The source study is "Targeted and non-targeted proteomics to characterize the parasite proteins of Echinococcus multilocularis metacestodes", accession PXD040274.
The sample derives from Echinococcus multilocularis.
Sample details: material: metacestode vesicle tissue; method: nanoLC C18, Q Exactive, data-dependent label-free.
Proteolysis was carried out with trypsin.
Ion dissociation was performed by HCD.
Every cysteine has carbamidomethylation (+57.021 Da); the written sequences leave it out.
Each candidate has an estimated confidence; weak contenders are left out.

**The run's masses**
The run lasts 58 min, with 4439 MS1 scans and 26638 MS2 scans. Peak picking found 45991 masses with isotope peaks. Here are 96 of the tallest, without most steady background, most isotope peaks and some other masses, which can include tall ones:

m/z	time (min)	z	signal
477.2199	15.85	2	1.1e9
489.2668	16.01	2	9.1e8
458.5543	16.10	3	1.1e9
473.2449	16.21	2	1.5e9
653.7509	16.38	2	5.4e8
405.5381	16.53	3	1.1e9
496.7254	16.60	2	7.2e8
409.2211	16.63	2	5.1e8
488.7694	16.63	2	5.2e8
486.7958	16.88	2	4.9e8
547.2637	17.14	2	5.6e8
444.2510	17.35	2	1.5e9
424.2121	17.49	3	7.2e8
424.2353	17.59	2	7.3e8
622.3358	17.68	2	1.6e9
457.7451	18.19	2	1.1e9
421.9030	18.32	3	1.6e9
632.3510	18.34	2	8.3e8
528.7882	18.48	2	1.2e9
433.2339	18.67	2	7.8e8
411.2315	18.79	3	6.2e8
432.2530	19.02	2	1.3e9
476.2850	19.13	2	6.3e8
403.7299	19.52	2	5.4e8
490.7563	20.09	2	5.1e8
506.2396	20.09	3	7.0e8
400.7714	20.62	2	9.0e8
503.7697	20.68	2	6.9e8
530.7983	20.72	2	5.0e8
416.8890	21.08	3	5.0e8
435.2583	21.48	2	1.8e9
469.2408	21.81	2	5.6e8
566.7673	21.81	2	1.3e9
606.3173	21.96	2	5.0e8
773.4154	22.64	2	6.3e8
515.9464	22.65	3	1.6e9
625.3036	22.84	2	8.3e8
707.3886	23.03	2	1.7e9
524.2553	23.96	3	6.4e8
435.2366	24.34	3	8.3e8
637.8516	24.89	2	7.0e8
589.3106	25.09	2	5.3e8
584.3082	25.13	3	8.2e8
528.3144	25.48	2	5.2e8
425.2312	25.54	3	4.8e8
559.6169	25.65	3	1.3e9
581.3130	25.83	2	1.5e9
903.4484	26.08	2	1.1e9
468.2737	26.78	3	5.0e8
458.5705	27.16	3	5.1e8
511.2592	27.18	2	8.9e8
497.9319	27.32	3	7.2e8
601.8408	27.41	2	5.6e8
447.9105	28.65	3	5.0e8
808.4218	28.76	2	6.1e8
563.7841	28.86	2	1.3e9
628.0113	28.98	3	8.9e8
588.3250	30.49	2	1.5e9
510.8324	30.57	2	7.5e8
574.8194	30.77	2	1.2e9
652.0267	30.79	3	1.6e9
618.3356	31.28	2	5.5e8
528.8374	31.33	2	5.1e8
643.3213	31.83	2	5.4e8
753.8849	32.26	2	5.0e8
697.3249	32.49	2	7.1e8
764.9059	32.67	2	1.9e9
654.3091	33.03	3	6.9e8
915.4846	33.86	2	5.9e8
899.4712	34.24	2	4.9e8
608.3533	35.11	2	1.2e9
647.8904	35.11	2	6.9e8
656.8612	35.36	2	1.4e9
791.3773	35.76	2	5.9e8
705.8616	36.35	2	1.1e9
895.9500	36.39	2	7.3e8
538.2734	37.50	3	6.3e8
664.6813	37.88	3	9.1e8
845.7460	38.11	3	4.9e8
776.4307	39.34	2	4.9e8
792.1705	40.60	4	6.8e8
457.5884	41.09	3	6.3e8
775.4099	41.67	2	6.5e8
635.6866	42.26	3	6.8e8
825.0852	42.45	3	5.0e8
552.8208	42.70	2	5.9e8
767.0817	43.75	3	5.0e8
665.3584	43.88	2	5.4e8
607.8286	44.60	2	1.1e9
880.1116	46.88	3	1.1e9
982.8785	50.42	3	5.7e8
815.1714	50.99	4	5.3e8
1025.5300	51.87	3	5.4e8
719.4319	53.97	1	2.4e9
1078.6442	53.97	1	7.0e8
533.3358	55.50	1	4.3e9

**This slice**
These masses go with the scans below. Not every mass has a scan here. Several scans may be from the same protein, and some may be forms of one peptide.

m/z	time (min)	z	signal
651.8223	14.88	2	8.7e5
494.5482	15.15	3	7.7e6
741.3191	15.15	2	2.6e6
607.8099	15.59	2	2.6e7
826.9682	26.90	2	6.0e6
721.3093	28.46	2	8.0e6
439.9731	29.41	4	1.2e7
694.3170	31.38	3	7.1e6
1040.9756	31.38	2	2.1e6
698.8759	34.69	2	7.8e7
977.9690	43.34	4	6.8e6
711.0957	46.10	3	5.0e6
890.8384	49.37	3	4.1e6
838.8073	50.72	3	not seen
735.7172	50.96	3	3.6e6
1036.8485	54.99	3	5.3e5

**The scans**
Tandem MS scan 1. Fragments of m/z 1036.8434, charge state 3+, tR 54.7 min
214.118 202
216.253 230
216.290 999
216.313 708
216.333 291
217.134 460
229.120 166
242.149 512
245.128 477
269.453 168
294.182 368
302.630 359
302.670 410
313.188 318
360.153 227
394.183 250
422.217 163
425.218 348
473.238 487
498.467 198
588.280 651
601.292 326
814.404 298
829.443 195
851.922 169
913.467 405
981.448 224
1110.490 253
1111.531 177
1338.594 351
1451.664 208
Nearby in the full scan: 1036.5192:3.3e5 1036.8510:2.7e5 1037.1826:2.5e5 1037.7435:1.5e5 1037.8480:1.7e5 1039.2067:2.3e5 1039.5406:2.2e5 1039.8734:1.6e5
Marked peaks: no assignments
Likeliest peptide: unidentified

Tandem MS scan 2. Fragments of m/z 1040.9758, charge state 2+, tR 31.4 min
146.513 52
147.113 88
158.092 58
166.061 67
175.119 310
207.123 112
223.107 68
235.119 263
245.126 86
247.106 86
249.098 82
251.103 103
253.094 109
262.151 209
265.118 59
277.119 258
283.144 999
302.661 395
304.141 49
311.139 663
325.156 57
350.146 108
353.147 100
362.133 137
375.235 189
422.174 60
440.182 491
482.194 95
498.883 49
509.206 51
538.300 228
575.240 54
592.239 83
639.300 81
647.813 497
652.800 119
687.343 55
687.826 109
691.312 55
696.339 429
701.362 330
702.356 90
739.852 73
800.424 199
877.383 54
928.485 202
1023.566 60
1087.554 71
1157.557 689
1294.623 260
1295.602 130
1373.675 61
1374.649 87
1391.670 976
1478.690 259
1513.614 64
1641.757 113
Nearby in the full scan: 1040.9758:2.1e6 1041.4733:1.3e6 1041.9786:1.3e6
Marked peaks: 283.144 = a2 | 1391.670 = y11 | 1157.557 = y9 | 311.139 = b2 | 647.813 = y10^2 | 440.182 = b3 | 696.339 = y11^2 | 701.362 = y5 | 175.119 = y1 | 235.119 = internal PH | 1294.623 = y10 | 1478.690 = y12 | 277.119 = internal FE | 538.300 = y4 | 262.151 = y2 | 928.485 = y7 | 800.424 = y6 | 375.235 = y3 | 1641.757 = y13 | 207.123 = internal PH-CO | 687.826 = y11-NH3^2 | 253.094 = internal HD | 350.146 = internal PHD | 251.103 = internal YS | 1374.649 = y11-NH3 | 245.126 = y2-NH3 | 639.300 = y10-NH3^2 | 739.852 = y12^2 | 223.107 = internal YS-CO | 422.174 = b3-H2O | 158.092 = y1-NH3 | 691.312 = internal PHDNQV
Likeliest peptide: YFEYSPHDNQVYYLSR
Conf.: 99%
From: Coronin (EmuJ_001056750, A0A068YDK1)

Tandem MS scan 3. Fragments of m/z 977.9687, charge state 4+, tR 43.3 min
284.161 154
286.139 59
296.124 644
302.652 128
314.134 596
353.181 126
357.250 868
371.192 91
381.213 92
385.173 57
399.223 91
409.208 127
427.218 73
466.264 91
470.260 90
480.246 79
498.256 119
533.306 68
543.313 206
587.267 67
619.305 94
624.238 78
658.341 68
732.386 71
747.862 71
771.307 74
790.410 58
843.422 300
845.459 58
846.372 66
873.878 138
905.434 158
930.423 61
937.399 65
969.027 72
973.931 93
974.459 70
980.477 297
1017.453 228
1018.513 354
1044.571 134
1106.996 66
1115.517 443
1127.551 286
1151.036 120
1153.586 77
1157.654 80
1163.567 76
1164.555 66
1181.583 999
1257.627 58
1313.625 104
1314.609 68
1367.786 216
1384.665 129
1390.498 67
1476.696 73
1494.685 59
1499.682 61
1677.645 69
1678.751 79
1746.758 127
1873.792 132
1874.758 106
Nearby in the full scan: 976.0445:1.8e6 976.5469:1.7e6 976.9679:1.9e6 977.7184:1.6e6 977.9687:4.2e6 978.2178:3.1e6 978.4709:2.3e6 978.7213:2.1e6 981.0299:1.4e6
Marked peaks: 1181.583 = b10 | 357.250 = y3 | 296.124 = internal PDT-H2O | 314.134 = internal PDT | 1115.517 = y20^2 | 1018.513 = b9 | 843.422 = y8 | 980.477 = y9 | 1127.551 = y10 | 1017.453 = y18^2 | 543.313 = y5 | 905.434 = b8 | 284.161 = internal PVS | 873.878 = y15^2 | 1384.665 = y12 | 1746.758 = y15 | 1151.036 = y21^2 | 498.256 = internal PDTIA | 1313.625 = y11 | 973.931 = y17^2 | 371.192 = internal PVSS | 1153.586 = a10 | 1163.567 = b10-H2O | 427.218 = internal PDTI | 1476.696 = b13-H2O | 747.862 = b13^2 | 533.306 = b5 | 658.341 = y6 | 1106.996 = y20-NH3^2 | 1164.555 = b10-NH3 | 1499.682 = y13 | 930.423 = y16^2 | 790.410 = b7
Likeliest peptide: KSGLFQEDLYPDTIAPVSSISCDAWFHGQDADPIK at M+1
Conf.: 99%
From: Coronin (EmuJ_001056750, A0A068YDK1)

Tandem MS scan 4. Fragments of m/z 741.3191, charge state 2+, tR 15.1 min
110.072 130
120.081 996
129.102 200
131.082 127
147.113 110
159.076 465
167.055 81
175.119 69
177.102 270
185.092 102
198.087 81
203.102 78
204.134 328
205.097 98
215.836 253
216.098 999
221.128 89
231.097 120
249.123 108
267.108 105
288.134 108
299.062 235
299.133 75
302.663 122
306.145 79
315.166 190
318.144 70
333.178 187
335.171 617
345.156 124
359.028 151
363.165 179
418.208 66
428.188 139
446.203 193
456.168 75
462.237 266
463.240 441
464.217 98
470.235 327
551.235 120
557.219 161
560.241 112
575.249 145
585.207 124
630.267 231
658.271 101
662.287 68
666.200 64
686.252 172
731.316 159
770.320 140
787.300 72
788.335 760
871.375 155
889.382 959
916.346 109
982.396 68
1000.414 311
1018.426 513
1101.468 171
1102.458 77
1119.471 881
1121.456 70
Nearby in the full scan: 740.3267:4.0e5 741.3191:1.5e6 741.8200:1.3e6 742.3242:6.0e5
Marked peaks: 216.098 = b3 | 120.081 = immonium F | 889.382 = y8 | 1119.471 = y10 | 788.335 = y7 | 335.171 = a4 | 1018.426 = y9 | 159.076 = b2 | 204.134 = y2 | 470.235 = y4 | 1000.414 = y9-H2O | 177.102 = internal GF-CO | 630.267 = y5 | 129.102 = y1-H2O | 446.203 = b5-H2O | 315.166 = y3-H2O | 333.178 = y3 | 363.165 = b4 | 1101.468 = y10-H2O | 731.316 = y6 | 871.375 = y8-H2O | 575.249 = b6-H2O | 770.320 = y7-H2O | 110.072 = immonium H | 131.082 = a2 | 345.156 = b4-H2O | 231.097 = internal TE | 551.235 = y10-H2O^2 | 560.241 = y10^2 | 147.113 = y1 | 249.123 = internal FT | 288.134 = internal GFT-H2O | 267.108 = internal HE | 205.097 = internal GF | 464.217 = b5 | 221.128 = internal FT-CO | 198.087 = b3-H2O | 306.145 = internal GFT | 203.102 = internal TE-CO | 456.168 = internal GTCH | 662.287 = y12^2
Likeliest peptide: TGGFTETGTCHEGK
Conf.: 99%
From: Coronin (EmuJ_001056750, A0A068YDK1)

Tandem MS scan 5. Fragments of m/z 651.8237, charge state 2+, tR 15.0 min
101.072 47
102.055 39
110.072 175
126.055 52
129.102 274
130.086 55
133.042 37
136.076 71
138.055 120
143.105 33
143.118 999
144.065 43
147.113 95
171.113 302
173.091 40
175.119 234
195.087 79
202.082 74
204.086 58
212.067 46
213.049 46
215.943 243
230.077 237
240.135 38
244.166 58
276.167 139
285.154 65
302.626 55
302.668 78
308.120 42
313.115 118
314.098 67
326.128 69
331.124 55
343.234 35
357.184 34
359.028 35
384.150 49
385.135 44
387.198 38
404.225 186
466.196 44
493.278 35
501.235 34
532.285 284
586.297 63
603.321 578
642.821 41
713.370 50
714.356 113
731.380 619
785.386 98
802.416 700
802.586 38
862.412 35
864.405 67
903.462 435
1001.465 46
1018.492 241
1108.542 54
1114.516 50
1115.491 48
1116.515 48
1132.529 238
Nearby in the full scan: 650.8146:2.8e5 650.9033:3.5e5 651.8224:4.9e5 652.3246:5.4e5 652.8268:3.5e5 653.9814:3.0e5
Marked peaks: 143.118 = a2 | 802.416 = y7 | 731.380 = y6 | 603.321 = y5 | 903.462 = y8 | 171.113 = b2 | 532.285 = y4 | 1018.492 = y9 | 1132.529 = y10 | 230.077 = internal ND | 175.119 = y1 | 404.225 = y3 | 276.167 = y2 | 313.115 = internal NDT-H2O | 714.356 = y6-NH3 | 785.386 = y7-NH3 | 202.082 = internal ND-CO | 285.154 = b3 | 586.297 = y5-NH3 | 331.124 = internal NDT | 1114.516 = y10-H2O | 713.370 = y6-H2O | 101.072 = immonium Q | 1001.465 = y9-NH3 | 642.821 = precursor-H2O^2 | 173.091 = internal TA | 387.198 = y3-NH3 | 501.235 = b5
Likeliest peptide: GINDTAQAQQTR
Conf.: 99%
From: Myosin XV (EmuJ_001038000, A0A068YKH5)

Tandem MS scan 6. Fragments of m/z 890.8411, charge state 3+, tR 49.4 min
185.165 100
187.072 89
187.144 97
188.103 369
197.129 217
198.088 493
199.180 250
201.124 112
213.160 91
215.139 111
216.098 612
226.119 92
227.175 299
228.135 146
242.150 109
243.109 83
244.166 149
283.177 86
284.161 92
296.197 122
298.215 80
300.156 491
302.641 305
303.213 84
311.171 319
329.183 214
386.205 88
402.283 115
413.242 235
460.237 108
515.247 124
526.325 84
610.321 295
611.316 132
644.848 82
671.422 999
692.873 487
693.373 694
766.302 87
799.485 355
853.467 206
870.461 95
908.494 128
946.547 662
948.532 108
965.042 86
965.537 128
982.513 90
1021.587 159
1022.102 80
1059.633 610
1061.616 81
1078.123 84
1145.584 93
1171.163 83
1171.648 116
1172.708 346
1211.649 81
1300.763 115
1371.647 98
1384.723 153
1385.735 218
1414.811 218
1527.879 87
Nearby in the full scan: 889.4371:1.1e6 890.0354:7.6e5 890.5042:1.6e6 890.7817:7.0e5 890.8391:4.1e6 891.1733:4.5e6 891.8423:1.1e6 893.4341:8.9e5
Marked peaks: 671.422 = y6 | 946.547 = y8 | 216.098 = b2 | 1059.633 = y9 | 198.088 = b2-H2O | 300.156 = internal IGE | 188.103 = a2 | 799.485 = y7 | 1172.708 = y10 | 311.171 = b3-H2O | 227.175 = internal IL | 610.321 = b6-H2O | 199.180 = internal IL-CO | 413.242 = internal IGEI | 1414.811 = y12 | 197.129 = internal TI-H2O | 329.183 = b3 | 1021.587 = y18^2 | 228.135 = internal LN | 908.494 = y16^2 | 965.537 = y17^2 13C | 515.247 = b5 | 1300.763 = y11 | 402.283 = y3 | 201.124 = internal SL | 215.139 = internal TI | 242.150 = internal QL | 187.144 = internal TI-CO | 226.119 = internal QP | 187.072 = internal GE | 386.205 = b4 | 1527.879 = y13 | 965.042 = y17^2 | 303.213 = y2 | 1078.123 = y19^2 | 243.109 = internal NQ | 1171.163 = y21^2
Likeliest peptide: NTIGEILLNSSLNQLLFQPTAVKR at M+1
Conf.: 99%
From: Myosin XV (EmuJ_001038000, A0A068YKH5)

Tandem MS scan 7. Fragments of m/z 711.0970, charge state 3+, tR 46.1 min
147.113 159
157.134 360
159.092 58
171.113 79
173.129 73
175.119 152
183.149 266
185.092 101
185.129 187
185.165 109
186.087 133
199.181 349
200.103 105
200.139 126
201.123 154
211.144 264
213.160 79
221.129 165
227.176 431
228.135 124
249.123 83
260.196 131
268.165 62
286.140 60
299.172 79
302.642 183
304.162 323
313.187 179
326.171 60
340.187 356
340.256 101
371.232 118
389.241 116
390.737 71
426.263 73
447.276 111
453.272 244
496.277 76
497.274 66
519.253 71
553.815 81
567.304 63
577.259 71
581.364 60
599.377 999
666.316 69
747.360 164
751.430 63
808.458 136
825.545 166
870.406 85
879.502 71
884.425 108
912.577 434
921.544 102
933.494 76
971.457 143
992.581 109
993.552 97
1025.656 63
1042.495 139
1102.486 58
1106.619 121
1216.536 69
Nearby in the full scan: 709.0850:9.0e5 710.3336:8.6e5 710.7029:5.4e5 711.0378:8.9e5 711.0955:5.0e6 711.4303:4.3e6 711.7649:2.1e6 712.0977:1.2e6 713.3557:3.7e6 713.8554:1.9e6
Marked peaks: 599.377 = y5 | 912.577 = y8 | 340.187 = internal PIE | 183.149 = a2 | 211.144 = b2 | 453.272 = internal IPIE | 313.187 = internal PSK | 825.545 = y7 | 147.113 = y1 | 808.458 = b8 | 260.196 = y2 | 1106.619 = b11 | 371.232 = y3-H2O | 389.241 = y3 | 992.581 = b10 | 921.544 = b9 | 553.815 = b11^2 | 299.172 = internal IAN | 496.277 = internal PLDGI | 1025.656 = y9 | 751.430 = b7 | 286.140 = internal LDG | 581.364 = y5-H2O | 326.171 = internal PLD
Likeliest peptide: LPSKPLDGIANLSLIPIELK
Conf.: 99%
From: Myosin XV (EmuJ_001038000, A0A068YKH5)
Probable second peptide in the scan: LLLVAQLYNSMHGLGTDER (3+, m/z 710.71): 175.119 = y1 | 227.176 = b2 | 304.162 = y2 | 577.259 = y5 | 747.360 = y7 | 884.425 = y8 | 1216.536 = y11

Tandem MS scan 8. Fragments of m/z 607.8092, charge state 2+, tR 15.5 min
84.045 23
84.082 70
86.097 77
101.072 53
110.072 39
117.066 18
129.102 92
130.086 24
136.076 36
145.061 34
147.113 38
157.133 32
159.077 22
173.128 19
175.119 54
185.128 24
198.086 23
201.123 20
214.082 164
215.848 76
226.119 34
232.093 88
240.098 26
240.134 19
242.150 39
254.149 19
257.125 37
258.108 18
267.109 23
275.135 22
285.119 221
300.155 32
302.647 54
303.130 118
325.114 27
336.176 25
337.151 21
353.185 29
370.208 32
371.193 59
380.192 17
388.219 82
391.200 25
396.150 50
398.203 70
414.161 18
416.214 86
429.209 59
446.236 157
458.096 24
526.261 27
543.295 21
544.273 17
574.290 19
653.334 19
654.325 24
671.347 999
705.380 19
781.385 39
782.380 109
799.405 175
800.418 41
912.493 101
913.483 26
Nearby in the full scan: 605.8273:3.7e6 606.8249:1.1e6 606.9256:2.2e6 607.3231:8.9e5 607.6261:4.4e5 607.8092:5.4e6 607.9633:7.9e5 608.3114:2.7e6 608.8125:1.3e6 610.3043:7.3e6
Marked peaks: 671.347 = y6 | 285.119 = b4-H2O | 799.405 = y7 | 214.082 = b3-H2O | 446.236 = y4 | 303.130 = b4 | 782.380 = y7-NH3 | 912.493 = y8 | 232.093 = b3 | 416.214 = b5 | 388.219 = a5 | 86.097 = immonium L/I | 398.203 = b5-H2O | 429.209 = y4-NH3 | 175.119 = y1 | 101.072 = immonium Q | 242.150 = internal LQ | 145.061 = b2 | 226.119 = internal QP | 157.133 = internal AL-CO | 526.261 = b6-H2O | 391.200 = y7-H2O^2 | 336.176 = y6^2 | 654.325 = y6-NH3 | 185.128 = internal AL | 84.045 = immonium Q-NH3 | 275.135 = a4 | 159.077 = internal SA | 574.290 = y5 | 653.334 = y6-H2O | 117.066 = a2 | 544.273 = b6
Likeliest peptide: SGSALQPQPSSR
Conf.: 99%
From: Coronin (EmuJ_001056750, A0A068YDK1)

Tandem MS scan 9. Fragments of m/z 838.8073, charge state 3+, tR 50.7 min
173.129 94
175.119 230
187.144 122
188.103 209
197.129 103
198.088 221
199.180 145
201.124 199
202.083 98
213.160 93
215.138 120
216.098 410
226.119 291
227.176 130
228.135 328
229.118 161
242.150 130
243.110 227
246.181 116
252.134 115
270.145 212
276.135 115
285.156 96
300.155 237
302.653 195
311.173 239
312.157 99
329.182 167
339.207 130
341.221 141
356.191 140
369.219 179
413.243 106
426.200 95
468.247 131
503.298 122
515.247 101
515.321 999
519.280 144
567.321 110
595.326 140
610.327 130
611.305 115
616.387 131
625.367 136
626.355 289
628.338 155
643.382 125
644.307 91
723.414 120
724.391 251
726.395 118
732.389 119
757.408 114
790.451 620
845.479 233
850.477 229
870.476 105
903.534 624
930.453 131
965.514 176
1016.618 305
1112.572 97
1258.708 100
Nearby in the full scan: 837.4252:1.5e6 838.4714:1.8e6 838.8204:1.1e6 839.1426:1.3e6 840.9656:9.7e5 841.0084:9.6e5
Marked peaks: 515.321 = y5 | 903.534 = y8 | 790.451 = y7 | 216.098 = b2 | 228.135 = internal LN | 1016.618 = y9 | 226.119 = internal QP | 626.355 = y6-NH3 | 724.391 = b7-NH3 | 311.173 = b3-H2O | 300.155 = internal IGE | 243.110 = internal NQ | 198.088 = b2-H2O | 270.145 = internal PTA | 188.103 = a2 | 201.124 = y4-NH3^2 | 329.182 = b3 | 628.338 = b6 | 199.180 = internal IL-CO | 341.221 = internal LLN | 625.367 = y6-H2O | 242.150 = internal QL | 610.327 = b6-H2O | 227.176 = internal IL | 643.382 = y6 | 187.144 = internal TI-CO | 723.414 = b7-H2O | 215.138 = internal TI | 246.181 = y2 | 611.305 = b6-NH3 | 252.134 = internal PTA-H2O | 276.135 = internal FQ | 413.243 = internal IGEI | 197.129 = internal TI-H2O | 515.247 = b5 | 1258.708 = y11 | 312.157 = b3-NH3 | 202.083 = internal NS
Likeliest peptide: NTIGEILLNSSLNQLLFQPTAVK at M+1
Conf.: 98%
From: Myosin XV (EmuJ_001038000, A0A068YKH5)

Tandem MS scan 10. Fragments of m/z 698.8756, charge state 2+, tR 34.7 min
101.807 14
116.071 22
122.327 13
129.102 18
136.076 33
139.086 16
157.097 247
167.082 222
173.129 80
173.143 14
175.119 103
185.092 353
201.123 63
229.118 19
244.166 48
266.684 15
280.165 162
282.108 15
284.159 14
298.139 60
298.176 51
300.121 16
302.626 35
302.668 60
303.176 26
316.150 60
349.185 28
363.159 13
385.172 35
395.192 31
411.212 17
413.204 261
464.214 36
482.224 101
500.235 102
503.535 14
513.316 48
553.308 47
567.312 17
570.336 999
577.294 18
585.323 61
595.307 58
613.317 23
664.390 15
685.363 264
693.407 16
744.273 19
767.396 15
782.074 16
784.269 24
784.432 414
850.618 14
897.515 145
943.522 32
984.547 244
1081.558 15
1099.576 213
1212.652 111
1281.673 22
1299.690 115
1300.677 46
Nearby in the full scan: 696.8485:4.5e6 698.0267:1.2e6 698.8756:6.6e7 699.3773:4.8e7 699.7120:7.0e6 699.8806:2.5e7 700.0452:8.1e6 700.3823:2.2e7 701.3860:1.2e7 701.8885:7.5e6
Marked peaks: no assignments
Likeliest peptide: none found

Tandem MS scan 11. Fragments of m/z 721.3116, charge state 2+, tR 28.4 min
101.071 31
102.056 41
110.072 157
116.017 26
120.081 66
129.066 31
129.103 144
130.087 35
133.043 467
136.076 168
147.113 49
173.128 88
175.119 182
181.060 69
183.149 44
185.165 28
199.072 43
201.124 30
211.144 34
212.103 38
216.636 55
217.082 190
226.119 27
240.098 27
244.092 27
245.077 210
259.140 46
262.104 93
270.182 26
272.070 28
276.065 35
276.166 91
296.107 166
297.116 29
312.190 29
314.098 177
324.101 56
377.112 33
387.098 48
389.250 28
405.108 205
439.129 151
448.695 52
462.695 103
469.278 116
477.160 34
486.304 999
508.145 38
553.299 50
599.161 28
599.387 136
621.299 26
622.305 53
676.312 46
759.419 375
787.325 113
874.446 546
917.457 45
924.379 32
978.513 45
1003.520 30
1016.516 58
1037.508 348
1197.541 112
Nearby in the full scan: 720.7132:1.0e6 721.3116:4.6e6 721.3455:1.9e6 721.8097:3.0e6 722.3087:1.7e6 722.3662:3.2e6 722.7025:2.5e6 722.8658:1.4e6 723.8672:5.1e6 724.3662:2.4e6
Marked peaks: 486.304 = y4 | 874.446 = y7 | 133.043 = immonium C(cam) | 759.419 = y6 | 1037.508 = y8 | 245.077 = b2 | 405.108 = b3 | 217.082 = a2 | 175.119 = y1 | 136.076 = immonium Y | 296.107 = internal CY-CO | 439.129 = internal CYD | 599.387 = y5 | 469.278 = y4-NH3 | 1197.541 = y9 | 276.166 = y2 | 324.101 = internal CY | 387.098 = b3-H2O | 259.140 = y2-NH3 | 183.149 = internal IP-CO | 102.056 = immonium E | 276.065 = internal DC | 211.144 = internal IP | 377.112 = a3 | 312.190 = internal PIT | 599.161 = internal CYDC | 389.250 = y3
Likeliest peptide: DECYDCIPITR
Conf.: 99%
From: Coronin (EmuJ_001056750, A0A068YDK1)

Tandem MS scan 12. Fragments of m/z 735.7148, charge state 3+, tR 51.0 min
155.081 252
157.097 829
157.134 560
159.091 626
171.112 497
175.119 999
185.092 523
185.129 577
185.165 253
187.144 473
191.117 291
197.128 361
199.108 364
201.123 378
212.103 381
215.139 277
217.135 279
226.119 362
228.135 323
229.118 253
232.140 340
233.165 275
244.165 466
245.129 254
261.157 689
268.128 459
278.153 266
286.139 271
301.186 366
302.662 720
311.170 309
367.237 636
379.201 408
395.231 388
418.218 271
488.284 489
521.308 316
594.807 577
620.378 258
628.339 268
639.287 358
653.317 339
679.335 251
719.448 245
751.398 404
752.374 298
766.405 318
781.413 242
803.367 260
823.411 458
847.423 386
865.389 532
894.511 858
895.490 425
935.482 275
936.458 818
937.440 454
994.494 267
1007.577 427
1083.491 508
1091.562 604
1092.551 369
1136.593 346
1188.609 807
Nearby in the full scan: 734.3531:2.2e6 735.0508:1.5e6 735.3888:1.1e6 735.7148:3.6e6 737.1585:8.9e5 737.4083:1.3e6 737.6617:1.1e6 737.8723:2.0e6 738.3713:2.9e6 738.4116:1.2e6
Marked peaks: 157.097 = a2 | 185.092 = b2 | 268.128 = b3-H2O | 823.411 = y7 | 379.201 = y3 | 847.423 = y15^2 | 639.287 = y5 | 1136.593 = y10 | 752.374 = y6 | 286.139 = b3 | 278.153 = y2 | 679.335 = y12-NH3^2
Likeliest peptide: SPTLLDGFHTSLLALMETMK
Conf.: 90%
From: Myosin XV (EmuJ_001038000, A0A068YKH5)

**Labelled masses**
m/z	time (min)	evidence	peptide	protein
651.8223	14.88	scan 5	GINDTAQAQQTR	Myosin XV (A0A068YKH5)
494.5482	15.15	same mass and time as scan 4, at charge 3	TGGFTETGTCHEGK	Coronin (A0A068YDK1)
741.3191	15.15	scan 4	TGGFTETGTCHEGK	Coronin (A0A068YDK1)
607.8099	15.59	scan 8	SGSALQPQPSSR	Coronin (A0A068YDK1)
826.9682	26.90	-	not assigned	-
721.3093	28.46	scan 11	DECYDCIPITR	Coronin (A0A068YDK1)
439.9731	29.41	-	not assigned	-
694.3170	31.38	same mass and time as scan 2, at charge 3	YFEYSPHDNQVYYLSR	Coronin (A0A068YDK1)
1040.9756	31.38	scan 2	YFEYSPHDNQVYYLSR	Coronin (A0A068YDK1)
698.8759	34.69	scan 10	not assigned	-
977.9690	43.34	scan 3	KSGLFQEDLYPDTIAPVSSISCDAWFHGQDADPIK at M+1	Coronin (A0A068YDK1)
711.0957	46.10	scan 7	LPSKPLDGIANLSLIPIELK	Myosin XV (A0A068YKH5)
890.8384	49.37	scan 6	NTIGEILLNSSLNQLLFQPTAVKR at M+1	Myosin XV (A0A068YKH5)
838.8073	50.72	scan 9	NTIGEILLNSSLNQLLFQPTAVK at M+1	Myosin XV (A0A068YKH5)
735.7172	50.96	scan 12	SPTLLDGFHTSLLALMETMK	Myosin XV (A0A068YKH5)
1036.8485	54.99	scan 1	not assigned	-

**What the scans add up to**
- Scans 2, 3, 4, 8 and 11: 5 peptides of Coronin (EmuJ_001056750, A0A068YDK1). These scans cover residues 20-30, 203-216, 289-304, 351-385 and 397-408 of its 506 residues.
- Scans 5, 6, 7, 9 and 12: 5 peptides of Myosin XV (EmuJ_001038000, A0A068YKH5). These scans cover residues 556-575, 1251-1262, 1420-1443 and 1850-1869 of its 2127 residues.